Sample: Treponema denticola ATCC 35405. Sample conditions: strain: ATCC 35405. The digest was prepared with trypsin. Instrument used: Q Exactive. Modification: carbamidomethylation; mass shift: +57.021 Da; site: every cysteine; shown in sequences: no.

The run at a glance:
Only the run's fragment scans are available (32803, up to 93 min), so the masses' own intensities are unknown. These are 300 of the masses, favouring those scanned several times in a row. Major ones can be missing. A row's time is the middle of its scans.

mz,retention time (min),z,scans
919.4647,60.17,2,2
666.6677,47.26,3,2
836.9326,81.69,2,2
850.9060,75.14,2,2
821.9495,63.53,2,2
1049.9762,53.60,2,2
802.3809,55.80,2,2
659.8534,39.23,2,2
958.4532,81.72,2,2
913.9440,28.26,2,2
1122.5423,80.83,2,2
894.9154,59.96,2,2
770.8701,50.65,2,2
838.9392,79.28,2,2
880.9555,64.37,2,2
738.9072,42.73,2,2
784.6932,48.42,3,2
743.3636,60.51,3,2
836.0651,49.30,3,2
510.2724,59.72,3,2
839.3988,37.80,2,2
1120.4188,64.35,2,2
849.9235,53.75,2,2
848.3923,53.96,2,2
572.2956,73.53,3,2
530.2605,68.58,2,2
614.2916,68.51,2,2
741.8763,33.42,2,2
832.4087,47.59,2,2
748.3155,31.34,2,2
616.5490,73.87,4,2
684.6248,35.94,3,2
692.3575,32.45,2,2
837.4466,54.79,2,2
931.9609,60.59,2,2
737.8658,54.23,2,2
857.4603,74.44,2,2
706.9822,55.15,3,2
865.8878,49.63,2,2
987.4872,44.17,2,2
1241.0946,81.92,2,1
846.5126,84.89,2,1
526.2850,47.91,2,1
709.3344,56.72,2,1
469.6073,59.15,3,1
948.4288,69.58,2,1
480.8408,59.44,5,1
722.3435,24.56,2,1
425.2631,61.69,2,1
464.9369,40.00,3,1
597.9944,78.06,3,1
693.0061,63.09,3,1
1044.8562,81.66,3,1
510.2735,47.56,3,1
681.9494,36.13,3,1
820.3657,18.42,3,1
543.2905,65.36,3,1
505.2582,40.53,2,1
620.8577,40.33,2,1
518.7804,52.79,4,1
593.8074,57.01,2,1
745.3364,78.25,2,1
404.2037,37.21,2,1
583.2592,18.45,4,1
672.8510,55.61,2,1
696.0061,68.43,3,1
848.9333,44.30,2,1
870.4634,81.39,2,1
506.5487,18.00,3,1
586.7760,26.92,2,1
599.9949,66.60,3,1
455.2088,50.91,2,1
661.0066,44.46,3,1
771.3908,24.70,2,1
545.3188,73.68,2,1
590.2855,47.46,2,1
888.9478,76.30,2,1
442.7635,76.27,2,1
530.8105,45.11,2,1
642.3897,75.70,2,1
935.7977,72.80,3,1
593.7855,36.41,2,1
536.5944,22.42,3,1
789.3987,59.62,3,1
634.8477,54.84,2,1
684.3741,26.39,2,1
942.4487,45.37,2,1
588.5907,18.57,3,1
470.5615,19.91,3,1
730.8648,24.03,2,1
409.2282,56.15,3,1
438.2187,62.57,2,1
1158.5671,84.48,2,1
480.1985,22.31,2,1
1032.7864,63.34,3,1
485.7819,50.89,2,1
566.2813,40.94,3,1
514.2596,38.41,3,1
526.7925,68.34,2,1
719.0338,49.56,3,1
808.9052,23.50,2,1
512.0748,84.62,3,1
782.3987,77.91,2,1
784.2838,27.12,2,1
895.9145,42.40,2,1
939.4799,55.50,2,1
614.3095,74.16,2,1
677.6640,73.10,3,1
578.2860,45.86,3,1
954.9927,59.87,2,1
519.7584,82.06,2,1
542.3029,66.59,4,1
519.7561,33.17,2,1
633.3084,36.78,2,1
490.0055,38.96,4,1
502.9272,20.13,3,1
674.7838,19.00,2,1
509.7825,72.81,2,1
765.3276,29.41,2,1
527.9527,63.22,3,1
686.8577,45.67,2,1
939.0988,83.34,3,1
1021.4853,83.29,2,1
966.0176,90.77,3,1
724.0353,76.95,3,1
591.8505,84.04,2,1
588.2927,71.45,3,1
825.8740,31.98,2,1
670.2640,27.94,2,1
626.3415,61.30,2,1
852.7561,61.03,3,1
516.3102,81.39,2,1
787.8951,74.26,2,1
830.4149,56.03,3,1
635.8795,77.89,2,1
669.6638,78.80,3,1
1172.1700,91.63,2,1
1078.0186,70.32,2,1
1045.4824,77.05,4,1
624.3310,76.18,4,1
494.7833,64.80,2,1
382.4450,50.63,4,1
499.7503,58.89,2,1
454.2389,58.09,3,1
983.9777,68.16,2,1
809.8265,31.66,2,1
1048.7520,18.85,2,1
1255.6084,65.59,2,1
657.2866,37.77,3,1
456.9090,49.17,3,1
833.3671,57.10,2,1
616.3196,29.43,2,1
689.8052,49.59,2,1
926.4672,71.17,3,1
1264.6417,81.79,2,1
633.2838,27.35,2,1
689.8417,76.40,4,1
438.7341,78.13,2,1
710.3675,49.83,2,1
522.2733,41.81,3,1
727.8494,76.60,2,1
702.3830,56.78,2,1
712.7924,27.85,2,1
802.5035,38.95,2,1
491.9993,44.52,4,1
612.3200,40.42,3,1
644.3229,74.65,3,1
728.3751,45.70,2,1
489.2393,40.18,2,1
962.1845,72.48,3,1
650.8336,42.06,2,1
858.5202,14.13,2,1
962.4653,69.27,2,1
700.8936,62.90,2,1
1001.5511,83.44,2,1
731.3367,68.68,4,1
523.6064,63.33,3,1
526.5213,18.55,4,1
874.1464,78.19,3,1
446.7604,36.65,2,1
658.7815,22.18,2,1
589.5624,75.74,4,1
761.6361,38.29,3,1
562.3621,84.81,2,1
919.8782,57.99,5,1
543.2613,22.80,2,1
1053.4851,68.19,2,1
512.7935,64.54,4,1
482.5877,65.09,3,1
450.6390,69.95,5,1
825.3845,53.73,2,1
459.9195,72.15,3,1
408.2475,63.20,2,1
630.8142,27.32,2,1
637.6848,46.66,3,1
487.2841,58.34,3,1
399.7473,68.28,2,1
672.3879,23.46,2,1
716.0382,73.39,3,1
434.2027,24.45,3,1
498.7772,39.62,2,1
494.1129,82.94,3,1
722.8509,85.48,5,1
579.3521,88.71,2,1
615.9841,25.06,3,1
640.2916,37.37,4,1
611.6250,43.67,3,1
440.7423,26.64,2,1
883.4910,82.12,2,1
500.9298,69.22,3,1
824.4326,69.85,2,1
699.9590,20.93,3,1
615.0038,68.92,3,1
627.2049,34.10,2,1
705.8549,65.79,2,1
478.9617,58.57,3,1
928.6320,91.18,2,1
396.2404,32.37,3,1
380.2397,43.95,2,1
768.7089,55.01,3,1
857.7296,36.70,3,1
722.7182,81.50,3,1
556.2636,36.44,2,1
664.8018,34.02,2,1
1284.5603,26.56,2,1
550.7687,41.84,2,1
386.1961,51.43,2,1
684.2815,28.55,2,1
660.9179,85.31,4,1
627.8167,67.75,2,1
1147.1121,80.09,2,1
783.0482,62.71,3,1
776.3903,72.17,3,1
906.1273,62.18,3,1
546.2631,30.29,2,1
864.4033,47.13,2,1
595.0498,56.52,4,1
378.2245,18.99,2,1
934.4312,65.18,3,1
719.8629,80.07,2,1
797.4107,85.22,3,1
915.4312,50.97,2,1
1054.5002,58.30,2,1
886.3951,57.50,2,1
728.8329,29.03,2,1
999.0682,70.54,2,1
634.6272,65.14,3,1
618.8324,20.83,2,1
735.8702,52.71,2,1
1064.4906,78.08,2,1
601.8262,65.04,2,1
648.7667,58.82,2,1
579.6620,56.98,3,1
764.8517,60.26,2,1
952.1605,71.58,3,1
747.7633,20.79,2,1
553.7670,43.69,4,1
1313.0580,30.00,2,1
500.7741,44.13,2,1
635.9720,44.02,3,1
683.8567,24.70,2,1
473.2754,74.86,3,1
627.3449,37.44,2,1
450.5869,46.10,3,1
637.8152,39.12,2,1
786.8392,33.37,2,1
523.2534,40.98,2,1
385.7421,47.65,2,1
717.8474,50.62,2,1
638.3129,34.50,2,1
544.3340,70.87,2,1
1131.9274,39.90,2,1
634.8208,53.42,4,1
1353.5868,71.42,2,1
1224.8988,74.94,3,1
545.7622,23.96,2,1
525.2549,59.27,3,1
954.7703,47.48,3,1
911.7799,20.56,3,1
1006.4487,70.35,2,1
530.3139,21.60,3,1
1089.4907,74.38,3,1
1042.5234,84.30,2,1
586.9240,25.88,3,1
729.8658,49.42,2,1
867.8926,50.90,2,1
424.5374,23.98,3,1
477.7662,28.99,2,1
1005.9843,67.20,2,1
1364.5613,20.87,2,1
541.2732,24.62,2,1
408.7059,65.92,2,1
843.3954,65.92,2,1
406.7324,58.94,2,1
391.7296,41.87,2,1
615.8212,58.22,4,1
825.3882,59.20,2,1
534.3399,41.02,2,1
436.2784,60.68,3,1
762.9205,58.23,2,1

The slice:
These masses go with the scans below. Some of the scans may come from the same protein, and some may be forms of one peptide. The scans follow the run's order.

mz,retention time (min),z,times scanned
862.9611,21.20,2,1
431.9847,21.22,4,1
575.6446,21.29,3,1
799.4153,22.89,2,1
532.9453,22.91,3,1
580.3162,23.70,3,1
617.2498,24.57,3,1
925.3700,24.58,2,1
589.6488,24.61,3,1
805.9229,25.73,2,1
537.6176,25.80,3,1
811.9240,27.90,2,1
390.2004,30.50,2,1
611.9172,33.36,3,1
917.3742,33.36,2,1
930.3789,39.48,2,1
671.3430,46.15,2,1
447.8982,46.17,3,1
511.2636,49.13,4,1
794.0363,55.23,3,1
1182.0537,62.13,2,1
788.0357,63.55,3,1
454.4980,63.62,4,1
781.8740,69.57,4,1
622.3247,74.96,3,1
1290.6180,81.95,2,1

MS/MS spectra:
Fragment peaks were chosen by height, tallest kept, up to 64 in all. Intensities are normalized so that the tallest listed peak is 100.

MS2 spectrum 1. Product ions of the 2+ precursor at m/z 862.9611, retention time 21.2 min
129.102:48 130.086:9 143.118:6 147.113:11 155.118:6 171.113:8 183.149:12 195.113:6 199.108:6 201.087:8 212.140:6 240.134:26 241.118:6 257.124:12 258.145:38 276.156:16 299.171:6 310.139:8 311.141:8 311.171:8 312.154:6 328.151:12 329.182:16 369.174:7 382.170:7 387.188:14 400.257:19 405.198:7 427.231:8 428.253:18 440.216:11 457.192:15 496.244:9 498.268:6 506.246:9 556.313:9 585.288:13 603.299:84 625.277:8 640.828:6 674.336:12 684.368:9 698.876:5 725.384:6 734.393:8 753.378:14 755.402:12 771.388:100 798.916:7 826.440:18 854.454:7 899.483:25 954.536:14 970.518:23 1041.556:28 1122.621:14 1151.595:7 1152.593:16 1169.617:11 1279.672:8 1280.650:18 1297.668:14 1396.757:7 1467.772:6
Assigned peaks: 129.102 y1-18 | 130.086 y1-17 | 143.118 int AV-28 | 147.113 y1 | 171.113 int AV | 199.108 int PT | 201.087 int EA | 240.134 b2-18 | 241.118 b2-17 | 257.124 int QQ | 258.145 b2 | 276.156 y2 | 299.171 int AVQ | 310.139 int PTE-18 | 311.171 b3-18 | 312.154 b3-17 | 328.151 int PTE | 329.182 b3 | 387.188 y3-18 | 400.257 a4 | 405.198 y3 | 427.231 int AVQQ | 428.253 b4 | 457.192 int PTEE | 506.246 y4 | 556.313 b5 | 585.288 y5-18 | 603.299 y5 | 640.828 y12-17^2 | 674.336 y6 | 684.368 b6 | 698.876 y13^2 | 725.384 b14^2 | 734.393 y14^2 | 753.378 y7-18 | 755.402 b7 | 771.388 y7 | 798.916 y15^2 | 826.440 b8 | 854.454 parent-17^2 | 899.483 y8 | 954.536 b9 | 970.518 y9 | 1041.556 y10 | 1122.621 b11 | 1151.595 y11-18 | 1152.593 y11-17 | 1169.617 y11 | 1279.672 y12-18 | 1280.650 y12-17 | 1297.668 y12 | 1467.772 y14
Possible sequences:
#1 KEAVQQAAKPAPTEEK, 99%

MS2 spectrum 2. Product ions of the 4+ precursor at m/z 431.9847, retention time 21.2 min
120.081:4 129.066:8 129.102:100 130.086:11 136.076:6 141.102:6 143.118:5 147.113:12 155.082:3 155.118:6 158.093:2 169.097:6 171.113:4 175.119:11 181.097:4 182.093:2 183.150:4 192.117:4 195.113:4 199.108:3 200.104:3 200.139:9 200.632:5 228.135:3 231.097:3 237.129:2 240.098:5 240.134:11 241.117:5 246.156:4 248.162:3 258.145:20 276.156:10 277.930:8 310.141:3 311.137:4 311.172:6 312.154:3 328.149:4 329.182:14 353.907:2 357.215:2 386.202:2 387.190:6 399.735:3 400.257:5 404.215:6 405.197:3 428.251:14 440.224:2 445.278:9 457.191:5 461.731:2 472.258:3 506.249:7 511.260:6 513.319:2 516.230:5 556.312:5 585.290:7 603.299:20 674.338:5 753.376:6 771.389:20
Same neutral mass as scan 1, in a different charge state and at about the same time. The peaks in common include scan 1's b5, y1, y2, y3, y4, y5, y6 and y7.
Assigned peaks: 129.102 y1-18 | 130.086 y1-17 | 147.113 y1 | 240.134 b2-18 | 241.117 b2-17 | 258.145 b2 | 276.156 y2 | 310.141 int PTE-18 | 311.172 b3-18 | 312.154 b3-17 | 328.149 int PTE | 329.182 b3 | 386.202 y7^2 | 387.190 y3-18 | 400.257 a4 | 405.197 y3 | 428.251 b4 | 457.191 int PTEE | 506.249 y4 | 556.312 b5 | 585.290 y5-18 | 603.299 y5 | 674.338 y6 | 753.376 y7-18 | 771.389 y7
Possible sequences:
#1 KEAVQQAAKPAPTEEK, 99%

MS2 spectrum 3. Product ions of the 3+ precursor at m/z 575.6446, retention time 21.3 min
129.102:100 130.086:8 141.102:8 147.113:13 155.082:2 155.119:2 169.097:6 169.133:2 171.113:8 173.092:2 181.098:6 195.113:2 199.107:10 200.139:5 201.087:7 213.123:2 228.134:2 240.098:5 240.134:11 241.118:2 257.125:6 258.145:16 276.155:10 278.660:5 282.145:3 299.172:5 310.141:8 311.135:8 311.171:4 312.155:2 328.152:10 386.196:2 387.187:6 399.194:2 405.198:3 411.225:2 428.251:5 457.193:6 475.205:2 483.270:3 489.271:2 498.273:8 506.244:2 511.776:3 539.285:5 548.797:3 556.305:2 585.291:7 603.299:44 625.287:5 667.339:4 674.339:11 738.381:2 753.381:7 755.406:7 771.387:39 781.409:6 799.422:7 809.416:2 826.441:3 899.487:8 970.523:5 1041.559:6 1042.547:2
Same neutral mass as scan 2, in a different charge state and at about the same time. The peaks in common include that scan's y1, y2, y3, y4, y5, y6, y7 and y7^2.
Assigned peaks: 129.102 y1-18 | 130.086 y1-17 | 141.102 int PA-28 | 147.113 y1 | 169.097 int PA | 171.113 int AV | 173.092 int EA-28 | 181.098 int PT-18 | 199.107 int PT | 200.139 int AK | 201.087 int EA | 228.134 int VQ | 240.134 b2-18 | 241.118 b2-17 | 257.125 int QQ | 258.145 b2 | 276.155 y2 | 278.660 b5^2 | 299.172 int AVQ | 310.141 int PTE-18 | 311.171 b3-18 | 312.155 b3-17 | 328.152 int PTE | 386.196 y7^2 | 387.187 y3-18 | 405.198 y3 | 411.225 b4-17 | 428.251 b4 | 457.193 int PTEE | 506.244 y4 | 539.285 b5-17 | 556.305 b5 | 585.291 y5-18 | 603.299 y5 | 625.287 int PAPTEE | 667.339 b6-17 | 674.339 y6 | 738.381 b7-17 | 753.381 y7-18 | 755.406 b7 | 771.387 y7 | 809.416 b8-17 | 826.441 b8 | 899.487 y8 | 970.523 y9 | 1041.559 y10
Possible sequences:
#1 KEAVQQAAKPAPTEEK, 99%

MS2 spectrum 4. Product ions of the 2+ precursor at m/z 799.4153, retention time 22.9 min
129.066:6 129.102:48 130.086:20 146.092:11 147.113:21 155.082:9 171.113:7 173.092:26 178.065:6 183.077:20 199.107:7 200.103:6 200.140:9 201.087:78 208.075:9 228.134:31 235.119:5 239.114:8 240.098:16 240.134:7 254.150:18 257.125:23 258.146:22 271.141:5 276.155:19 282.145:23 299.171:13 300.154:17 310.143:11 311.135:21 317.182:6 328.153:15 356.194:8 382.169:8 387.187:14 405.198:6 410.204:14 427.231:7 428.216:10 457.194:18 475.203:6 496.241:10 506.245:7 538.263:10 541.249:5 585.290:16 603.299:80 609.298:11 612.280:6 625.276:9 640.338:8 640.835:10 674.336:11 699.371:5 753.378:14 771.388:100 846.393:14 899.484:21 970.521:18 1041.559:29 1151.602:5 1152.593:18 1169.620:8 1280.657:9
Assigned peaks: 129.102 y1-18 | 130.086 y1-17 | 147.113 y1 | 171.113 int AV | 173.092 a2 | 183.077 b2-18 | 199.107 int PT | 200.103 int QA | 200.140 int AK | 201.087 b2 | 228.134 int VQ | 257.125 int QQ | 258.146 y2-18 | 271.141 int QAA | 276.155 y2 | 282.145 b3-18 | 299.171 int AVQ | 300.154 b3 | 328.153 int PTE | 356.194 int VQQ | 387.187 y3-18 | 405.198 y3 | 410.204 b4-18 | 427.231 int AVQQ | 428.216 b4 | 457.194 int PTEE | 496.241 int PAPTE | 506.245 y4 | 538.263 b5-18 | 585.290 y5-18 | 603.299 y5 | 609.298 b6-18 | 640.338 y12-18^2 | 640.835 y12-17^2 | 674.336 y6 | 753.378 y7-18 | 771.388 y7 | 899.484 y8 | 970.521 y9 | 1041.559 y10 | 1151.602 y11-18 | 1152.593 y11-17 | 1169.620 y11 | 1280.657 y12-17
Possible sequences:
#1 EAVQQAAKPAPTEEK with an M+1 precursor, 99%

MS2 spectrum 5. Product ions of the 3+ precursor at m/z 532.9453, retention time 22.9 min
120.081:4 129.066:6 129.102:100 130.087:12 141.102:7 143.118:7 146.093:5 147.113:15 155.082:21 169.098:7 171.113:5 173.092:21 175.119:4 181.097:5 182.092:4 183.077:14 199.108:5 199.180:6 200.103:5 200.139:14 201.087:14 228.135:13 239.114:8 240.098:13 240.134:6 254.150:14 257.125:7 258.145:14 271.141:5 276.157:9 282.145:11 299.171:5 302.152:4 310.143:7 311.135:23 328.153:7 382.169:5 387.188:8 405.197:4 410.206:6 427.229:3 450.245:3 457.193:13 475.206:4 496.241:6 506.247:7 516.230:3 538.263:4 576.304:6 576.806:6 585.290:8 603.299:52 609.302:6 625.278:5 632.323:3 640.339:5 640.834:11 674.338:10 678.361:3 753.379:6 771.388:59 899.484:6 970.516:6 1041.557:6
Against scan 1, the neutral mass is about 128.09 Da lighter. The peaks in common include that scan's y3, y4, y5, y6, y7, y8, y9 and y10. Shifted by that mass: that scan's b3 to 201.087 (b2 here).
Assigned peaks: 129.102 y1-18 | 130.087 y1-17 | 141.102 int PA-28 | 143.118 int AV-28 | 147.113 y1 | 169.098 int PA | 171.113 int AV | 173.092 a2 | 181.097 int PT-18 | 183.077 b2-18 | 199.108 int PT | 200.103 int QA | 200.139 int AK | 201.087 b2 | 228.135 int VQ | 257.125 int QQ | 258.145 y2-18 | 271.141 int QAA | 276.157 y2 | 282.145 b3-18 | 299.171 int AVQ | 302.152 y5^2 | 310.143 int PTE-18 | 328.153 int PTE | 387.188 y3-18 | 405.197 y3 | 410.206 b4-18 | 427.229 int AVQQ | 450.245 y8^2 | 457.193 int PTEE | 496.241 int PAPTE | 506.247 y4 | 538.263 b5-18 | 576.304 y11-18^2 | 576.806 y11-18^2 isotope | 585.290 y5-18 | 603.299 y5 | 609.302 b6-18 | 640.339 y12-18^2 | 640.834 y12-17^2 | 674.338 y6 | 753.379 y7-18 | 771.388 y7 | 899.484 y8 | 970.516 y9 | 1041.557 y10
Possible sequences:
#1 EAVQQAAKPAPTEEK, 99%

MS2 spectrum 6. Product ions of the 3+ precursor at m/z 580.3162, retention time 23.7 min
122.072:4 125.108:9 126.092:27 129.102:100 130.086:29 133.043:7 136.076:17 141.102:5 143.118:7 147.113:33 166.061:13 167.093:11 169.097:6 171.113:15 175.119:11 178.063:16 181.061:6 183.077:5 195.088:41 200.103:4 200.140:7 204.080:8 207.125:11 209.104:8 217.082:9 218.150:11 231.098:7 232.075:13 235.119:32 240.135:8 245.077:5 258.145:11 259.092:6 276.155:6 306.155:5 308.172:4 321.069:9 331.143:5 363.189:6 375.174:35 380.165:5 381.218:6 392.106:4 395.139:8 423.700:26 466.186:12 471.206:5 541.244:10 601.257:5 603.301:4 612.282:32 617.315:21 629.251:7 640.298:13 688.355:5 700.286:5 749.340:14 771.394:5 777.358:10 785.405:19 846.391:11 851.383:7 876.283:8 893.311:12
Assigned peaks: 129.102 y1-18 | 130.086 y1-17 | 147.113 y1 | 240.135 b2-18 | 258.145 b2 | 276.155 y2 | 617.315 y5 | 688.355 y6 | 785.405 y7
Possible sequences:
#1 KEAVQQAAKPAPTE[Methyl]EK, 35%

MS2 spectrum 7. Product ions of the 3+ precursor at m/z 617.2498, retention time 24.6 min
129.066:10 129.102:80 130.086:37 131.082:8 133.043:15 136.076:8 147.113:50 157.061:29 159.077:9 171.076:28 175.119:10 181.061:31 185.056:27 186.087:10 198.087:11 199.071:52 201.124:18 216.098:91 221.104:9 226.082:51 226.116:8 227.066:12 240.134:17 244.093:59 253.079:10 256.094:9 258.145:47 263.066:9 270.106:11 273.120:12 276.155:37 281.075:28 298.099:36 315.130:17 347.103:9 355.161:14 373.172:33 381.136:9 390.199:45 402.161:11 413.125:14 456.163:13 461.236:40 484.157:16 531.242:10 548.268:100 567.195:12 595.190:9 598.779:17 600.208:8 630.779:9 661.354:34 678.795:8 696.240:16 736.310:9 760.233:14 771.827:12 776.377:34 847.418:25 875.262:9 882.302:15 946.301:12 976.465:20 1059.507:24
Assigned peaks: 129.102 y1-18 | 130.086 y1-17 | 131.082 int SA-28 | 133.043 immonium C(cam) | 147.113 y1 | 159.077 int SA | 186.087 int AN | 201.124 int IS | 216.098 a2 | 226.082 b2-18 | 227.066 b2-17 | 244.093 b2 | 258.145 y2-18 | 273.120 int SAN | 276.155 y2 | 298.099 int CH | 315.130 b3 | 347.103 int ADC | 373.172 y3-17 | 390.199 y3 | 402.161 int SANE | 413.125 int DCH | 461.236 y4 | 531.242 y5-17 | 548.268 y5 | 598.779 y11-64^2 | 630.779 y11^2 | 661.354 y6 | 776.377 y7 | 847.418 y8 | 976.465 y9
Possible sequences:
#1 NEADCHM[Oxidation]EADISANEK, 99%

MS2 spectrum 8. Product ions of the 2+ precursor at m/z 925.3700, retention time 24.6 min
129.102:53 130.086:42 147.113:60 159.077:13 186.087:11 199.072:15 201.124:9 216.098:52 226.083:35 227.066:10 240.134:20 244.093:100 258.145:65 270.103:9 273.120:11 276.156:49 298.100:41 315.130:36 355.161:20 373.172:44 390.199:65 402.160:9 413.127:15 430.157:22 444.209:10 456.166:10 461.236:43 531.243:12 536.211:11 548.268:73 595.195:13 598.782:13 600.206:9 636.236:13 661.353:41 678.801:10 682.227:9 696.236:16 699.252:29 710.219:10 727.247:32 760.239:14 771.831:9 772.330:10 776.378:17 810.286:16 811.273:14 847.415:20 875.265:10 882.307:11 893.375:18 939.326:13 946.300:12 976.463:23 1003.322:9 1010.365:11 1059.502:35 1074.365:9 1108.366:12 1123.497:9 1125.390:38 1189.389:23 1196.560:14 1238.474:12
The same neutral mass as scan 7, in a different charge state and at about the same time. The peaks in common include scan 7's y2, y3, y4, y5, y6, y7, y8 and y9.
Assigned peaks: 129.102 y1-18 | 130.086 y1-17 | 147.113 y1 | 159.077 int SA | 186.087 int AN | 201.124 int IS | 216.098 a2 | 226.083 b2-18 | 227.066 b2-17 | 244.093 b2 | 258.145 y2-18 | 270.103 int CH-28 | 273.120 int SAN | 276.156 y2 | 298.100 int CH | 315.130 b3 | 373.172 y3-17 | 390.199 y3 | 402.160 a4 | 413.127 b4-17 | 430.157 b4 | 444.209 y4-17 | 461.236 y4 | 531.243 y5-17 | 548.268 y5 | 595.195 b10^2 | 661.353 y6 | 699.252 a6 | 710.219 b6-17 | 727.247 b6 | 776.378 y7 | 810.286 b7-64 | 847.415 y8 | 893.375 parent-64^2 | 939.326 b8-64 | 976.463 y9 | 1003.322 b8 | 1010.365 b9-64 | 1059.502 y10-64 | 1074.365 b9 | 1123.497 y10 | 1125.390 b10-64 | 1189.389 b10 | 1196.560 y11-64 | 1238.474 b11-64
Possible sequences:
#1 NEADCHM[Oxidation]EADISANEK, 99%

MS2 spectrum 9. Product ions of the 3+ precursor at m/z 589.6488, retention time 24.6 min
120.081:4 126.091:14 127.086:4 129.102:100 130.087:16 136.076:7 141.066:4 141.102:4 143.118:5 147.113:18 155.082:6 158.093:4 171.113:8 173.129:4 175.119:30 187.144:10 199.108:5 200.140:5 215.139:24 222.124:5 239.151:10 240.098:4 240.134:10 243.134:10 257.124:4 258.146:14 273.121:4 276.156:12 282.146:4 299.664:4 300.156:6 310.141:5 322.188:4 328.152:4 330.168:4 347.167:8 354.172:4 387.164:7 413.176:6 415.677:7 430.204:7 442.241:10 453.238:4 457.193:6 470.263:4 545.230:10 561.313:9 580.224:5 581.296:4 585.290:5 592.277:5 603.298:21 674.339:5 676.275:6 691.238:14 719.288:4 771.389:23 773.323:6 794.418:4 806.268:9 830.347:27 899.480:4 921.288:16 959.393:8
Against scan 3, this peptide measures about 42.01 Da heavier. Shared peaks include scan 3's y1, y2, y5, y6, y7 and y8. Shifted by that mass, divided by the ion's charge: scan 3's b2 to 300.156, b4 to 470.263, b5^2 to 299.664.
Assigned peaks: 129.102 y1-18 | 130.087 y1-17 | 143.118 a1 | 147.113 y1 | 171.113 b1 | 258.146 y2-18 | 276.156 y2 | 282.146 b2-18 | 299.664 b5^2 | 300.156 b2 | 310.141 int PTE-18 | 328.152 int PTE | 453.238 b4-17 | 457.193 int PTEE | 470.263 b4 | 581.296 b5-17 | 585.290 y5-18 | 603.298 y5 | 674.339 y6 | 771.389 y7 | 899.480 y8
Possible sequences:
#1 [Acetyl]-KEAVQQAAKPAPTEEK, 90%

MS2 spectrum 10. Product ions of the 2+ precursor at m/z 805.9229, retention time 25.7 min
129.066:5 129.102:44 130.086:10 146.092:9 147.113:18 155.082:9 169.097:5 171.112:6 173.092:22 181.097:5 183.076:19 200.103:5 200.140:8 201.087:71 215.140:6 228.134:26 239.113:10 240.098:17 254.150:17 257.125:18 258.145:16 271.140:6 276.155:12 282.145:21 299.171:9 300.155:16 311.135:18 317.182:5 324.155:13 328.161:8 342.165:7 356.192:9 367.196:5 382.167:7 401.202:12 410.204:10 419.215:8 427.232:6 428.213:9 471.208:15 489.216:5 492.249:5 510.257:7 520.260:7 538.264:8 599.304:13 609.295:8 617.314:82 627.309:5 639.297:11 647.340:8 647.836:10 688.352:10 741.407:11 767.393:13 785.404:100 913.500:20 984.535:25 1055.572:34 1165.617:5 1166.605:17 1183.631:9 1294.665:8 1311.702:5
Compared with scan 5, this peptide measures about 14.02 Da heavier. The peaks in common include scan 5's b2, y1 and y2. Shifted by that mass: scan 5's y3 to 419.215, y4 to 520.260, y5 to 617.314, y6 to 688.352, y7 to 785.404.
Assigned peaks: 129.102 y1-18 | 130.086 y1-17 | 147.113 y1 | 169.097 int PA | 171.112 int AV | 173.092 a2 | 183.076 b2-18 | 200.103 int QA | 200.140 int AK | 201.087 b2 | 228.134 int VQ | 257.125 int QQ | 258.145 y2-18 | 271.140 int QAA | 276.155 y2 | 282.145 b3-18 | 299.171 int AVQ | 300.155 b3 | 324.155 int PTE[Methyl]-18 | 328.161 int QQA | 342.165 int PTE[Methyl] | 356.192 int VQQ | 367.196 int PAPT | 401.202 y3-18 | 410.204 b4-18 | 419.215 y3 | 427.232 int AVQQ | 428.213 b4 | 471.208 int PTE[Methyl]E | 510.257 int PAPTE[Methyl] | 520.260 y4 | 538.264 b5-18 | 599.304 y5-18 | 609.295 b6-18 | 617.314 y5 | 627.309 b6 | 639.297 int PAPTE[Methyl]E | 647.340 y12-18^2 | 647.836 y12-17^2 | 688.352 y6 | 741.407 y14^2 | 767.393 y7-18 | 785.404 y7 | 913.500 y8 | 984.535 y9 | 1055.572 y10 | 1165.617 y11-18 | 1166.605 y11-17 | 1183.631 y11 | 1294.665 y12-17 | 1311.702 y12
Possible sequences:
#1 EAVQQAAKPAPTE[Methyl]EK, 90%

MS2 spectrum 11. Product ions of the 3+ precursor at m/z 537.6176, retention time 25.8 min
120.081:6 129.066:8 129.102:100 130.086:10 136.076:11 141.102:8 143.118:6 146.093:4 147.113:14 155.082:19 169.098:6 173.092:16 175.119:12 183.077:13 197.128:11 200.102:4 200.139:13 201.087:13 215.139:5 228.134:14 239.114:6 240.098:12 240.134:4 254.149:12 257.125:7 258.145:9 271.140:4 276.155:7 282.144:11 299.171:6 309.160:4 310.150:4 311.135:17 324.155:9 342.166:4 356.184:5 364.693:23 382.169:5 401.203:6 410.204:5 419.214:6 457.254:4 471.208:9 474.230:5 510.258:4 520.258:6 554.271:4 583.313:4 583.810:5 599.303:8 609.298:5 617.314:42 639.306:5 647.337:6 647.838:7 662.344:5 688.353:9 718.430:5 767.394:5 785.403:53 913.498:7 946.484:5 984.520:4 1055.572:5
The same neutral mass as scan 10, at another charge and at about the same time. The peaks in common include that scan's y2, y3, y4, y5, y6, y7, y8 and y10.
Assigned peaks: 129.102 y1-18 | 130.086 y1-17 | 141.102 int PA-28 | 147.113 y1 | 169.098 int PA | 173.092 a2 | 183.077 b2-18 | 200.102 int QA | 200.139 int AK | 201.087 b2 | 228.134 int VQ | 257.125 int QQ | 258.145 y2-18 | 271.140 int QAA | 276.155 y2 | 282.144 b3-18 | 299.171 int AVQ | 309.160 y5^2 | 324.155 int PTE[Methyl]-18 | 342.166 int PTE[Methyl] | 401.203 y3-18 | 410.204 b4-18 | 419.214 y3 | 457.254 y8^2 | 471.208 int PTE[Methyl]E | 510.258 int PAPTE[Methyl] | 520.258 y4 | 583.313 y11-18^2 | 583.810 y11-17^2 | 599.303 y5-18 | 609.298 b6-18 | 617.314 y5 | 647.337 y12-18^2 | 647.838 y12-17^2 | 688.353 y6 | 767.394 y7-18 | 785.403 y7 | 913.498 y8 | 1055.572 y10
Possible sequences:
#1 EAVQQAAKPAPTE[Methyl]EK, 90%

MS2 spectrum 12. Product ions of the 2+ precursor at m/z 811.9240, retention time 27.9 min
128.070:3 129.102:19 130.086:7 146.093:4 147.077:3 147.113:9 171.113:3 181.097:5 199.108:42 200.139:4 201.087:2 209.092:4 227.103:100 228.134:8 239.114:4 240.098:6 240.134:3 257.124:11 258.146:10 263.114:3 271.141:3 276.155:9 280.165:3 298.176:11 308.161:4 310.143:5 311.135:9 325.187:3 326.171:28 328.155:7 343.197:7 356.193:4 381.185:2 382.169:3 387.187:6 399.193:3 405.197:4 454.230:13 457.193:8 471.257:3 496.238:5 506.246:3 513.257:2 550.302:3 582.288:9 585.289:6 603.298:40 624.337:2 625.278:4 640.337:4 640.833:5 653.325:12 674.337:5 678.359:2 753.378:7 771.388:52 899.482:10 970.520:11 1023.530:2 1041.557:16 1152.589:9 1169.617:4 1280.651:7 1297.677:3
Compared with scan 5, this peptide measures about 26.02 Da heavier. Shared peaks include that scan's y3, y4, y5, y6, y7, y8, y9 and y10. Moved by the same mass: that scan's b2 to 227.103.
Assigned peaks: 128.070 a1 | 129.102 y1-18 | 130.086 y1-17 | 147.113 y1 | 171.113 int AV | 199.108 a2 | 200.139 int AK | 209.092 b2-18 | 227.103 b2 | 228.134 int VQ | 257.124 int QQ | 258.146 y2-18 | 271.141 int QAA | 276.155 y2 | 298.176 a3 | 308.161 b3-18 | 326.171 b3 | 356.193 int VQQ | 387.187 y3-18 | 405.197 y3 | 454.230 b4 | 457.193 int PTEE | 496.238 int PAPTE | 506.246 y4 | 550.302 b11-18^2 | 582.288 b5 | 585.289 y5-18 | 603.298 y5 | 625.278 int PAPTEE | 640.337 y12-18^2 | 640.833 y12-17^2 | 653.325 b6 | 674.337 y6 | 753.378 y7-18 | 771.388 y7 | 899.482 y8 | 970.520 y9 | 1041.557 y10 | 1152.589 y11-17 | 1169.617 y11 | 1280.651 y12-17 | 1297.677 y12
Possible sequences:
#1 [Delta:H(2)C(2)]-EAVQQAAKPAPTEEK, 90%

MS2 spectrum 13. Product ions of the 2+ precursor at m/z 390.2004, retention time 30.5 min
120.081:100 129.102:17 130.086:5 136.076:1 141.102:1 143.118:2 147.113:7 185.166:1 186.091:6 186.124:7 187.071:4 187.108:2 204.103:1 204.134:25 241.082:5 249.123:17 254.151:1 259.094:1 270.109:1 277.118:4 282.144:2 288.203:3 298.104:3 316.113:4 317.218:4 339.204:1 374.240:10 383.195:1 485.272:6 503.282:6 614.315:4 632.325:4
Assigned peaks: 120.081 immonium F | 129.102 y1-18 | 130.086 y1-17 | 147.113 y1 | 186.124 y2-18 | 187.071 int EG | 187.108 y2-17 | 204.134 y2 | 241.082 int EE-18 | 249.123 a2 | 259.094 int EE | 277.118 b2 | 298.104 int EEG-18 | 316.113 int EEG | 317.218 y3 | 374.240 y4 | 485.272 y5-18 | 503.282 y5 | 614.315 y6-18 | 632.325 y6
Possible sequences:
#1 FEEGLGK, 99%

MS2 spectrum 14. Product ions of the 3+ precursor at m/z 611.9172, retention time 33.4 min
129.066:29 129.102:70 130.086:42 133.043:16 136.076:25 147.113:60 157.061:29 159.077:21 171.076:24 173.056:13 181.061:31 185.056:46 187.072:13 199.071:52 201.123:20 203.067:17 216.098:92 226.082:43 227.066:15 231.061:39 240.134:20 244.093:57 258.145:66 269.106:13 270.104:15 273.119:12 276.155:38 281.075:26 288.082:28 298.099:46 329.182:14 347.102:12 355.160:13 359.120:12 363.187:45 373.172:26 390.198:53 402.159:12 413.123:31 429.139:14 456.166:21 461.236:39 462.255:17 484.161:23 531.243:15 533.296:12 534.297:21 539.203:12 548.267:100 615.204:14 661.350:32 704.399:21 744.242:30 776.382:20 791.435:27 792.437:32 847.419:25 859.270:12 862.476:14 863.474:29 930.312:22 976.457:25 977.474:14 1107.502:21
Compared with scan 8, the neutral mass is about 16.00 Da lighter. Shared peaks include scan 8's y2, y3, y4, y5, y6, y7, y8 and y9. Shifted by that mass: that scan's y10 to 1107.502.
Assigned peaks: 129.102 y1-18 | 130.086 y1-17 | 133.043 immonium C(cam) | 147.113 y1 | 159.077 int SA | 187.072 int AD | 201.123 int IS | 216.098 a2 | 226.082 b2-18 | 227.066 b2-17 | 244.093 b2 | 258.145 y2-18 | 269.106 int HM | 270.104 int CH-28 | 273.119 int SAN | 276.155 y2 | 298.099 int CH | 347.102 int ADC | 373.172 y3-17 | 390.198 y3 | 402.159 int SANE | 413.123 int DCH | 429.139 int CHM | 461.236 y4 | 484.161 int ADCH | 531.243 y5-17 | 548.267 y5 | 661.350 y6 | 776.382 y7 | 847.419 y8 | 976.457 y9 | 1107.502 y10
Possible sequences:
#1 NEADCHMEADISANEK, 99%

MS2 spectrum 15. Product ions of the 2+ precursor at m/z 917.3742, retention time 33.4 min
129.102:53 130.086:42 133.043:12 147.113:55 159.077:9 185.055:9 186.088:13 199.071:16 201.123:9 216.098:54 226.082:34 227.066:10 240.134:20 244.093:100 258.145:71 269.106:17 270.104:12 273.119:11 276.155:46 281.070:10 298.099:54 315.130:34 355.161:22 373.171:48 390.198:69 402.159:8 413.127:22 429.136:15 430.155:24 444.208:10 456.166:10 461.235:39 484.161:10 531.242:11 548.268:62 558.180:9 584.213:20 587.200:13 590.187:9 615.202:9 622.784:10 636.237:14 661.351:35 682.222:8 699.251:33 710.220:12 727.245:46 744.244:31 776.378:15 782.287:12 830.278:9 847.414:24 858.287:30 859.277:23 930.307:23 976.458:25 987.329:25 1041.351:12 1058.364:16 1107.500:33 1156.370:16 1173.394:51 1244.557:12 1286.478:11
Same neutral mass as scan 14, in a different charge state and at about the same time. Recurring here: that scan's y3, y4, y5, y6, y7, y8, y9 and y10.
Assigned peaks: 129.102 y1-18 | 130.086 y1-17 | 133.043 immonium C(cam) | 147.113 y1 | 159.077 int SA | 186.088 int AN | 201.123 int IS | 216.098 a2 | 226.082 b2-18 | 227.066 b2-17 | 244.093 b2 | 258.145 y2-18 | 269.106 int HM | 273.119 int SAN | 276.155 y2 | 298.099 b3-17 | 315.130 b3 | 373.171 y3-17 | 390.198 y3 | 402.159 a4 | 413.127 b4-17 | 429.136 int CHM | 430.155 b4 | 444.208 y4-17 | 461.235 y4 | 484.161 int ADCH | 531.242 y5-17 | 548.268 y5 | 558.180 int CHME | 587.200 b10^2 | 590.187 b5 | 622.784 y11^2 | 661.351 y6 | 699.251 a6 | 710.220 b6-17 | 727.245 b6 | 776.378 y7 | 847.414 y8 | 858.287 b7 | 976.458 y9 | 987.329 b8 | 1058.364 b9 | 1107.500 y10 | 1156.370 b10-17 | 1173.394 b10 | 1244.557 y11 | 1286.478 b11
Possible sequences:
#1 NEADCHMEADISANEK, 99%

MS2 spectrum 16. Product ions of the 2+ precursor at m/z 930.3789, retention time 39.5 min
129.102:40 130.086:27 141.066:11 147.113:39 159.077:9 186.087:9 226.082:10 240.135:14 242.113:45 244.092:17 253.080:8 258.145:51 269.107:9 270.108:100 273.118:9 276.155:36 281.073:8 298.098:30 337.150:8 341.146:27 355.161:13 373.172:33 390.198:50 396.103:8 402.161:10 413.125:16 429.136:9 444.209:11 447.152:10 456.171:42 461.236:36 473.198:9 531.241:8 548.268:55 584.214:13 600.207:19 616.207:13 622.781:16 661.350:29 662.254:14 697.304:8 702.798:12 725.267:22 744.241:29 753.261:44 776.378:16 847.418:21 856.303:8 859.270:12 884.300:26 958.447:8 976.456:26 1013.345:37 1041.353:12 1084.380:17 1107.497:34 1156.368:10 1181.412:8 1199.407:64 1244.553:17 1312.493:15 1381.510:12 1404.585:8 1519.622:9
Relative to scan 15, the neutral mass is about 26.01 Da heavier. Recurring here: that scan's y5, y6, y7, y8, y9, y10, y11 and y11^2. Shifted by that mass: that scan's b2 to 270.108, b3 to 341.146, b4 to 456.171, b5 to 616.207, b6 to 753.261.
Assigned peaks: 129.102 y1-18 | 130.086 y1-17 | 141.066 b1 | 147.113 y1 | 159.077 int SA | 186.087 int AN | 226.082 int NE-18 | 242.113 a2 | 244.092 int NE | 253.080 b2-17 | 258.145 y2-18 | 269.107 int HM | 270.108 b2 | 273.118 int SAN | 276.155 y2 | 298.098 int CH | 341.146 b3 | 373.172 y3-17 | 390.198 y3 | 402.161 int SANE | 413.125 int DCH | 429.136 int CHM | 444.209 y4-17 | 447.152 int MEAD | 456.171 b4 | 461.236 y4 | 531.241 y5-17 | 548.268 y5 | 600.207 b10^2 | 616.207 b5 | 622.781 y11^2 | 661.350 y6 | 702.798 y12^2 | 725.267 a6 | 753.261 b6 | 776.378 y7 | 847.418 y8 | 856.303 a7 | 884.300 b7 | 958.447 y9-18 | 976.456 y9 | 1013.345 b8 | 1084.380 b9 | 1107.497 y10 | 1199.407 b10 | 1244.553 y11 | 1312.493 b11 | 1381.510 b12-18 | 1404.585 y12 | 1519.622 y13
Possible sequences:
#1 [Delta:H(2)C(2)]-NEADCHMEADISANEK, 90%

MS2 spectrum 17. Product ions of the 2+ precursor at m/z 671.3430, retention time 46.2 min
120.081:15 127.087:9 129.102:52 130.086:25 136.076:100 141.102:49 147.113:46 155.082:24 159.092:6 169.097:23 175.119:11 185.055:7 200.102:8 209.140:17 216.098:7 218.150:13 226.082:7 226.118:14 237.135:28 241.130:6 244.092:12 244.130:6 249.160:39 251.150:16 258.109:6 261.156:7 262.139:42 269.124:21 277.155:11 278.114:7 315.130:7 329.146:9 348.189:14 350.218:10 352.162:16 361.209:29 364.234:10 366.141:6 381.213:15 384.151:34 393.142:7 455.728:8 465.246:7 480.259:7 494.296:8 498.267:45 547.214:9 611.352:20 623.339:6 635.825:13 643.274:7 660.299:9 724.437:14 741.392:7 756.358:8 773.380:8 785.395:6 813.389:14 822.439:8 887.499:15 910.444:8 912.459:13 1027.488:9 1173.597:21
Assigned peaks: 127.087 int PG-28 | 129.102 y1-18 | 130.086 y1-17 | 136.076 immonium Y | 141.102 a2 | 147.113 y1 | 155.082 int PG | 169.097 b2 | 209.140 int HV-28 | 226.118 b3 | 237.135 int HV | 244.130 y2-18 | 249.160 int YL-28 | 251.150 int LH | 262.139 y2 | 269.124 int PGN | 277.155 int YL | 350.218 int LHV | 352.162 int HVD | 361.209 y3 | 364.234 int LLH | 384.151 int PGND | 393.142 int NDY | 465.246 int LHVD | 480.259 y4-18 | 498.267 y4 | 547.214 int PGNDY | 611.352 y5 | 635.825 y11^2 | 660.299 int PGNDYL | 724.437 y6 | 887.499 y7 | 1173.597 y10
Possible sequences:
#1 APGNDYLLHVDK, 99%

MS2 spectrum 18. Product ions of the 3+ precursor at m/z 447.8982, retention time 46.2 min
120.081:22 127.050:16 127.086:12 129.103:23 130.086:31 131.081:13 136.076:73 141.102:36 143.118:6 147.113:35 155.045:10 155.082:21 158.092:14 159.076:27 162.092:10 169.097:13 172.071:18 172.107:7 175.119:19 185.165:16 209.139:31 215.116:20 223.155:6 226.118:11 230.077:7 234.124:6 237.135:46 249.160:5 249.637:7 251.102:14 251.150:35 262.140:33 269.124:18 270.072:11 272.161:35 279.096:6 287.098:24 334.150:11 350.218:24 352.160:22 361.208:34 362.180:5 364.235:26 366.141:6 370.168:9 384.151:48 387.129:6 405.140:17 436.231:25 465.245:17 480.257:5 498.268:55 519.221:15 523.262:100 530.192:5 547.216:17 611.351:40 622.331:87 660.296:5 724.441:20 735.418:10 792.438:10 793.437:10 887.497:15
The same neutral mass as scan 17, at another charge and at about the same time. Recurring here: scan 17's b3, y1, y2, y3, y4, y5, y6 and y7.
Assigned peaks: 129.103 y1-18 | 130.086 y1-17 | 136.076 immonium Y | 141.102 a2 | 147.113 y1 | 169.097 b2 | 226.118 b3 | 249.637 y4^2 | 262.140 y2 | 269.124 int PGN | 287.098 int GND | 350.218 int LHV | 352.160 int HVD | 361.208 y3 | 364.235 int LLH | 384.151 int PGND | 465.245 int LHVD | 480.257 y4-18 | 498.268 y4 | 547.216 int PGNDY | 611.351 y5 | 660.296 int PGNDYL | 724.441 y6 | 887.497 y7
Possible sequences:
#1 APGNDYLLHVDK, 99%
Probably mixed in: TGIVSGFGR, charge 2, m/z 447.25; its peaks: 159.076 b2 | 175.119 y1 | 272.161 b3 | 436.231 y4 | 523.262 y5 | 622.331 y6 | 735.418 y7 | 792.438 y8

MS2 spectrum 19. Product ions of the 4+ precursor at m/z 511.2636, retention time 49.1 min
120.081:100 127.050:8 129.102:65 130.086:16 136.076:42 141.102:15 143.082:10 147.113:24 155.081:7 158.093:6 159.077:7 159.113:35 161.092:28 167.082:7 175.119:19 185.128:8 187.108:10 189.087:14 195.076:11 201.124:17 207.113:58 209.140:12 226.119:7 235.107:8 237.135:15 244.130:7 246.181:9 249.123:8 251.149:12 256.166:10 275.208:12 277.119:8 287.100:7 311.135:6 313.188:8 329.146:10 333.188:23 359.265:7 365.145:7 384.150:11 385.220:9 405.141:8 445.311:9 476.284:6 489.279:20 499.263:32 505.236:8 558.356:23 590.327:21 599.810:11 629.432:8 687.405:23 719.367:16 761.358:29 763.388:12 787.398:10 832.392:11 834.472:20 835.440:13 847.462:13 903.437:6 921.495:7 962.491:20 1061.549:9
Compared with scan 18, the neutral mass is about 700.35 Da heavier. Recurring here: that scan's b3. Moved by the same mass, divided by the ion's charge: that scan's y1 to 847.462 (y8 here), y2 to 962.491 (y9 here), y3 to 1061.549 (y10 here), y4^2 to 599.810 (y11^2 here).
Assigned peaks: 136.076 immonium Y | 141.102 a2 | 158.093 y1-17 | 175.119 y1 | 226.119 b3 | 287.100 int GND | 333.188 y3 | 384.150 int PGND | 489.279 y5 | 590.327 y6 | 599.810 y11^2 | 719.367 y7 | 847.462 y8 | 962.491 y9 | 1061.549 y10
Possible sequences:
#1 APGNDYLLHVDKETGVTGR, 99%

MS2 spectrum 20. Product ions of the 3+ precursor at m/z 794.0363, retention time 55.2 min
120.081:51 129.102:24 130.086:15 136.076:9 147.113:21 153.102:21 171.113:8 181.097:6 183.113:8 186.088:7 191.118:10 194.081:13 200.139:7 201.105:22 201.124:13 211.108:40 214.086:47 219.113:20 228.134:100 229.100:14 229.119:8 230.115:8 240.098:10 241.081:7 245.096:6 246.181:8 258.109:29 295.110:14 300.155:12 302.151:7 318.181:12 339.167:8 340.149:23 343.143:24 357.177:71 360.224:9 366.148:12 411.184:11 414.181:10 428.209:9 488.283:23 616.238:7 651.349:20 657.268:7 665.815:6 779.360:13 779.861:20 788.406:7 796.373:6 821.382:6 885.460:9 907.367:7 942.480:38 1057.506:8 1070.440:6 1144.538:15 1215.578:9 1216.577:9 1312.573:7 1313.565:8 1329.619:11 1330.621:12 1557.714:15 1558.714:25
Assigned peaks: 120.081 immonium F | 129.102 y1-18 | 130.086 y1-17 | 136.076 immonium Y | 147.113 y1 | 171.113 int VA | 186.088 int NA | 191.118 int AF-28 | 200.139 a2 | 201.105 int PM-28 | 201.124 int EV-28 | 211.108 b2-17 | 219.113 int AF | 228.134 b2 | 229.100 int PM | 229.119 int EV | 230.115 int QE-28 | 240.098 int QE-18 | 245.096 int M[Oxidation]P | 246.181 y2 | 258.109 int QE | 295.110 int FM[Oxidation] | 300.155 int EVA | 318.181 int VAF | 339.167 b3-18 | 340.149 b3-17 | 343.143 int PMN | 357.177 b3 | 360.224 y3 | 366.148 int AFM[Oxidation] | 414.181 int PMNA | 488.283 y5 | 616.238 int PMNASD | 651.349 y6 | 779.360 y15^2 | 779.861 y15^2 isotope | 788.406 y7 | 821.382 b7 | 885.460 y8 | 942.480 y9 | 1057.506 y10 | 1144.538 y11 | 1215.578 y12 | 1216.577 y12 isotope | 1329.619 y13 | 1330.621 y13 isotope | 1557.714 y15 | 1558.714 y15 isotope
Possible sequences:
#1 VQEVAFM[Oxidation]PMNASDGPHYGANVK with an M+2 precursor, 99%

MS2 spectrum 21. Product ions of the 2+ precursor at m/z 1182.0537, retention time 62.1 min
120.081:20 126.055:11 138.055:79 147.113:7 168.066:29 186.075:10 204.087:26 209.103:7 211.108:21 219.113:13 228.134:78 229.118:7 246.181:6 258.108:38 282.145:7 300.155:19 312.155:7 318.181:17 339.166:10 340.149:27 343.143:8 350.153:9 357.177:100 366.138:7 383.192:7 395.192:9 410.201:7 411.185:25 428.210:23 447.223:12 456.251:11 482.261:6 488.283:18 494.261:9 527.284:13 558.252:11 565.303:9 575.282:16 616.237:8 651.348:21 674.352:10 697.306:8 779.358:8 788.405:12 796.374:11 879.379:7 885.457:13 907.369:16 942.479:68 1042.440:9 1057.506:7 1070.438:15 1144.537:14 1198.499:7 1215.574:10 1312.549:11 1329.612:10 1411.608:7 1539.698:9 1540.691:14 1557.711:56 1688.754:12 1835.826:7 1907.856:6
Assigned peaks: 120.081 immonium F | 147.113 y1 | 211.108 b2-17 | 219.113 int AF | 228.134 b2 | 229.118 int EV | 246.181 y2 | 258.108 int QE | 282.145 int EVA-18 | 300.155 int EVA | 318.181 int VAF | 339.166 b3-18 | 340.149 b3-17 | 343.143 int PMN | 350.153 int AFM | 357.177 b3 | 447.223 int EVAF | 488.283 y5 | 527.284 b5 | 616.237 int PMNASD | 651.348 y6 | 674.352 b6 | 779.358 y15^2 | 788.405 y7 | 885.457 y8 | 942.479 y9 | 1057.506 y10 | 1144.537 y11 | 1215.574 y12 | 1329.612 y13 | 1539.698 y15-18 | 1540.691 y15-17 | 1557.711 y15 | 1688.754 y16 | 1835.826 y17
Possible sequences:
#1 VQEVAFMPMNASDGPHYGANVK with an M+1 precursor, 99%

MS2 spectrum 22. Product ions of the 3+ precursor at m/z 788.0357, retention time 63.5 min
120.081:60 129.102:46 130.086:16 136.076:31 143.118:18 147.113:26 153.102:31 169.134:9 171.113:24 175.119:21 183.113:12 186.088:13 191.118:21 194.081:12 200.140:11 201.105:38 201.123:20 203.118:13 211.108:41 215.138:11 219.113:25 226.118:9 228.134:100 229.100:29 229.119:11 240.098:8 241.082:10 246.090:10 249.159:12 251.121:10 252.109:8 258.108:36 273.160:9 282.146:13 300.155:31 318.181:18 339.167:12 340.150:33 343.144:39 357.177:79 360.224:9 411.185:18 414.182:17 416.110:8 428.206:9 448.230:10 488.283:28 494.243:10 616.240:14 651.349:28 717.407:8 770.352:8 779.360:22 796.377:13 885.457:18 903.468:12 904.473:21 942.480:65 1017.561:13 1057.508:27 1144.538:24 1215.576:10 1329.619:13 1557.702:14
Assigned peaks: 120.081 immonium F | 129.102 y1-18 | 130.086 y1-17 | 136.076 immonium Y | 143.118 int VA-28 | 147.113 y1 | 171.113 int VA | 186.088 int NA | 191.118 int AF-28 | 200.140 a2 | 201.105 int MP-28 | 201.123 int EV-28 | 211.108 b2-17 | 219.113 int AF | 228.134 b2 | 229.100 int MP | 229.119 int EV | 240.098 int QE-18 | 246.090 int MN | 258.108 int QE | 282.146 int EVA-18 | 300.155 int EVA | 318.181 int VAF | 339.167 b3-18 | 340.150 b3-17 | 343.144 int PMN | 357.177 b3 | 360.224 y3 | 414.182 int PMNA | 488.283 y5 | 616.240 int PMNASD | 651.349 y6 | 770.352 y15-18^2 | 779.360 y15^2 | 885.457 y8 | 942.480 y9 | 1057.508 y10 | 1144.538 y11 | 1215.576 y12 | 1329.619 y13 | 1557.702 y15
Possible sequences:
#1 VQEVAFMPMNASDGPHYGANVK, 99%

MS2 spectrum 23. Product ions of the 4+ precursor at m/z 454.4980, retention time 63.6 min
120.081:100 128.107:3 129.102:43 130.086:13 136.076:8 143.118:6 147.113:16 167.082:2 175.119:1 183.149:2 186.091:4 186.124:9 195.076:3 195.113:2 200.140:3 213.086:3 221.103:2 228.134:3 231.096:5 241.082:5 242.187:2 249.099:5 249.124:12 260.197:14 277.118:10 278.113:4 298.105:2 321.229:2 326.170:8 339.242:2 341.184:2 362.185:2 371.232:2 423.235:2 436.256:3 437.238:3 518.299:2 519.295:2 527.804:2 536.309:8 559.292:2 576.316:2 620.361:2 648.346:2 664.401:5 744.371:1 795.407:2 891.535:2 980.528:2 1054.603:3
Assigned peaks: 120.081 immonium F | 129.102 y1-18 | 130.086 y1-17 | 136.076 immonium Y | 147.113 y1 | 186.124 int GK | 200.140 int NI-28 | 228.134 int NI | 242.187 y2-18 | 249.124 a2 | 260.197 y2 | 277.118 b2 | 278.113 int YN | 371.232 y3-18 | 518.299 y4-18 | 519.295 y8-17^2 | 527.804 y8^2 | 536.309 y4 | 620.361 y10^2 | 664.401 y5 | 744.371 b7-17 | 891.535 y7 | 1054.603 y8
Possible sequences:
#1 FEEGLGKYNIKFEIK, 99%

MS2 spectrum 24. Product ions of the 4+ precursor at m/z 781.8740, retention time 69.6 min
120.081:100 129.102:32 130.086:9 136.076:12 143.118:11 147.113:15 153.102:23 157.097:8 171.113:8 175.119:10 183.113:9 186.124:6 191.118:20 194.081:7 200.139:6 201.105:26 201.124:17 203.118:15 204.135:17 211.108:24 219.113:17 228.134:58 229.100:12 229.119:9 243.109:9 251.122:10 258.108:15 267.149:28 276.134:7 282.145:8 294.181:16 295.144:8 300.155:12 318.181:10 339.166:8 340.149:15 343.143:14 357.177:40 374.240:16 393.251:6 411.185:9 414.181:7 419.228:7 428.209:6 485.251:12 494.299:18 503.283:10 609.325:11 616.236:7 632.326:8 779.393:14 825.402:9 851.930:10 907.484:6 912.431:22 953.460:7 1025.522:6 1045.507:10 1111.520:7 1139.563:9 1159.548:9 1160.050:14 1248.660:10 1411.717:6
Assigned peaks: 120.081 immonium F | 129.102 y1-18 | 130.086 y1-17 | 136.076 immonium Y | 143.118 int VA-28 | 147.113 y1 | 171.113 int VA | 186.124 y2-18 | 191.118 int AF-28 | 200.139 a2 | 201.105 int MP-28 | 201.124 int EV-28 | 204.135 y2 | 211.108 b2-17 | 219.113 int AF | 228.134 b2 | 229.100 int MP | 229.119 int EV | 243.109 int GAN | 258.108 int QE | 282.145 int EVA-18 | 300.155 int EVA | 318.181 int VAF | 339.166 b3-18 | 340.149 b3-17 | 343.143 int PMN | 357.177 b3 | 374.240 y4 | 414.181 int PMNA | 503.283 y5 | 616.236 int PMNASD | 632.326 y6 | 779.393 y7 | 851.930 y16^2 | 907.484 y8 | 1045.507 y20^2 | 1159.548 y22^2 | 1160.050 y22^2 isotope | 1248.660 y12 | 1411.717 y13
Possible sequences:
#1 VQEVAFMPMNASDGPHYGANVKFEEGLGK with an M+2 precursor, 98%

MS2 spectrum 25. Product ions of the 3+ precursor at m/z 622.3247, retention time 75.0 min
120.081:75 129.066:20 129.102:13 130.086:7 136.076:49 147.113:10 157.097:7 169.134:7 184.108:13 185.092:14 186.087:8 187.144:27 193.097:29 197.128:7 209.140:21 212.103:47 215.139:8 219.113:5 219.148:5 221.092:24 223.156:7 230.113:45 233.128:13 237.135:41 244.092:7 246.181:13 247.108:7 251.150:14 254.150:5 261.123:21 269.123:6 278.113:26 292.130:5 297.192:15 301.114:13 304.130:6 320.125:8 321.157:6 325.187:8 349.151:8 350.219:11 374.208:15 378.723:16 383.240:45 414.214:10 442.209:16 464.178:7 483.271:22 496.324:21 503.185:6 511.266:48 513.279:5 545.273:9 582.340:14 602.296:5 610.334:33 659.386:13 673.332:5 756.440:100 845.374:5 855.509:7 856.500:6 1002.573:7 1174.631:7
Assigned peaks: 120.081 immonium F | 129.066 b2 | 129.102 y1-18 | 130.086 y1-17 | 136.076 immonium Y | 147.113 y1 | 169.134 int VP-28 | 186.087 int GAG | 187.144 int TL-28 | 193.097 int GY-28 | 197.128 int VP | 209.140 int HV-28 | 212.103 b3-18 | 215.139 int TL | 221.092 int GY | 223.156 int LH-28 | 230.113 b3 | 233.128 int PY-28 | 237.135 int HV | 244.092 int AGD | 246.181 y2 | 251.150 int LH | 261.123 int PY | 278.113 int GYG | 292.130 int YGA | 301.114 int GAGD | 320.125 int GDF | 325.187 b4-18 | 349.151 int GYGA | 350.219 int LHV | 374.208 int PYL | 378.723 y6^2 | 383.240 y3 | 414.214 int YLH | 496.324 y4 | 511.266 int PYLH | 513.279 int YLHV | 545.273 b6-18 | 602.296 b7-18 | 610.334 int PYLHV | 659.386 y5 | 673.332 b8-18 | 756.440 y6 | 845.374 b10-18 | 855.509 y7 | 1002.573 y8 | 1174.631 y10
Possible sequences:
#1 GATLGYGAGDFVPYLHVK, 99%

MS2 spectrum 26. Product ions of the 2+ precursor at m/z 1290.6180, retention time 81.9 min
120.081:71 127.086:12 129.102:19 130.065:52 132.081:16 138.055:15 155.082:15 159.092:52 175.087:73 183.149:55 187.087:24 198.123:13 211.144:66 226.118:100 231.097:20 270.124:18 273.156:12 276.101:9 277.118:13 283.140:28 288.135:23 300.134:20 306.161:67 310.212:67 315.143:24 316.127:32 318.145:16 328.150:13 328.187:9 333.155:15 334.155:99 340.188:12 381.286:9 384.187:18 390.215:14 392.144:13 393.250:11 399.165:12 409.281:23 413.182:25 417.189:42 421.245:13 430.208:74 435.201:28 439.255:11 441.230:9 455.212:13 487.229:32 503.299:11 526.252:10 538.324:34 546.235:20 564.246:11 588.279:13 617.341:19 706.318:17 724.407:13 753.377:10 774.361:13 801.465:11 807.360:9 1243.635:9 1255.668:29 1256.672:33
Assigned peaks: 120.081 immonium F | 159.092 immonium W | 187.087 y1-18 | 283.140 int GPQ | 306.161 a2 | 310.212 int PIV | 315.143 y2-18 | 316.127 y2-17 | 328.150 int TEP | 328.187 int VVE | 333.155 y2 | 334.155 b2 | 340.188 int EPI | 384.187 int TGPQ | 392.144 int DFE | 409.281 int PIVV | 413.182 y3-17 | 417.189 b3-18 | 430.208 y3 | 435.201 b3 | 439.255 int EPIV | 487.229 y4 | 538.324 int PIVVE | 546.235 b4-18 | 564.246 b4 | 588.279 y5 | 724.407 int PIVVEW | 774.361 y6
Possible sequences:
#1 FWTEPIVVEWKDFEWTGPQW, 90%

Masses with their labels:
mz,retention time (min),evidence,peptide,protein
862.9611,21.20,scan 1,KEAVQQAAKPAPTEEK,"Pathogen-specific surface antigen, putative (Q73MJ7)"
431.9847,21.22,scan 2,KEAVQQAAKPAPTEEK,"Pathogen-specific surface antigen, putative (Q73MJ7)"
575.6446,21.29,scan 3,KEAVQQAAKPAPTEEK,"Pathogen-specific surface antigen, putative (Q73MJ7)"
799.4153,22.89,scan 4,EAVQQAAKPAPTEEK with an M+1 precursor,"Pathogen-specific surface antigen, putative (Q73MJ7)"
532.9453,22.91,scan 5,EAVQQAAKPAPTEEK,"Pathogen-specific surface antigen, putative (Q73MJ7)"
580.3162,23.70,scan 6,KEAVQQAAKPAPTE[Methyl]EK (only a guess),"Pathogen-specific surface antigen, putative (Q73MJ7), if the peptide is right"
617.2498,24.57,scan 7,NEADCHM[Oxidation]EADISANEK,"Pathogen-specific surface antigen, putative (Q73MJ7)"
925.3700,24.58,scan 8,NEADCHM[Oxidation]EADISANEK,"Pathogen-specific surface antigen, putative (Q73MJ7)"
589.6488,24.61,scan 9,[Acetyl]-KEAVQQAAKPAPTEEK,"Pathogen-specific surface antigen, putative (Q73MJ7)"
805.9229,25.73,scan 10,EAVQQAAKPAPTE[Methyl]EK,"Pathogen-specific surface antigen, putative (Q73MJ7)"
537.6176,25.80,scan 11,EAVQQAAKPAPTE[Methyl]EK,"Pathogen-specific surface antigen, putative (Q73MJ7)"
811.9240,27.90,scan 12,[Delta:H(2)C(2)]-EAVQQAAKPAPTEEK,"Pathogen-specific surface antigen, putative (Q73MJ7)"
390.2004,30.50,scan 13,FEEGLGK,"Pathogen-specific surface antigen, putative (Q73MJ7)"
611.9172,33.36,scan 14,NEADCHMEADISANEK,"Pathogen-specific surface antigen, putative (Q73MJ7)"
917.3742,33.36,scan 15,NEADCHMEADISANEK,"Pathogen-specific surface antigen, putative (Q73MJ7)"
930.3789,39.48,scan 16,[Delta:H(2)C(2)]-NEADCHMEADISANEK,"Pathogen-specific surface antigen, putative (Q73MJ7)"
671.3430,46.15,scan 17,APGNDYLLHVDK,"Pathogen-specific surface antigen, putative (Q73MJ7)"
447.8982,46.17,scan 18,APGNDYLLHVDK,"Pathogen-specific surface antigen, putative (Q73MJ7)"
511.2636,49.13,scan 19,APGNDYLLHVDKETGVTGR,"Pathogen-specific surface antigen, putative (Q73MJ7)"
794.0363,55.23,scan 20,VQEVAFM[Oxidation]PMNASDGPHYGANVK with an M+2 precursor,"Pathogen-specific surface antigen, putative (Q73MJ7)"
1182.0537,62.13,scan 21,VQEVAFMPMNASDGPHYGANVK with an M+1 precursor,"Pathogen-specific surface antigen, putative (Q73MJ7)"
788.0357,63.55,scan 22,VQEVAFMPMNASDGPHYGANVK,"Pathogen-specific surface antigen, putative (Q73MJ7)"
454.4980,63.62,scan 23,FEEGLGKYNIKFEIK,"Pathogen-specific surface antigen, putative (Q73MJ7)"
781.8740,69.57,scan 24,VQEVAFMPMNASDGPHYGANVKFEEGLGK with an M+2 precursor,"Pathogen-specific surface antigen, putative (Q73MJ7)"
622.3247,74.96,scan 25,GATLGYGAGDFVPYLHVK,"Pathogen-specific surface antigen, putative (Q73MJ7)"
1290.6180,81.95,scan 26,FWTEPIVVEWKDFEWTGPQW,"Pathogen-specific surface antigen, putative (Q73MJ7)"

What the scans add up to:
- Scans 1, 2, 3, 4, 5, 7, 8, 9, 10, 11, 12, 13, 14, 15, 16, 17, 18, 19, 20, 21, 22, 23, 24, 25 and 26: 11 peptides of Pathogen-specific surface antigen, putative (TDE_1511, Q73MJ7). These scans cover residues 24-39, 89-122 and 133-208 of its 208 residues. Scan 6 may belong here too.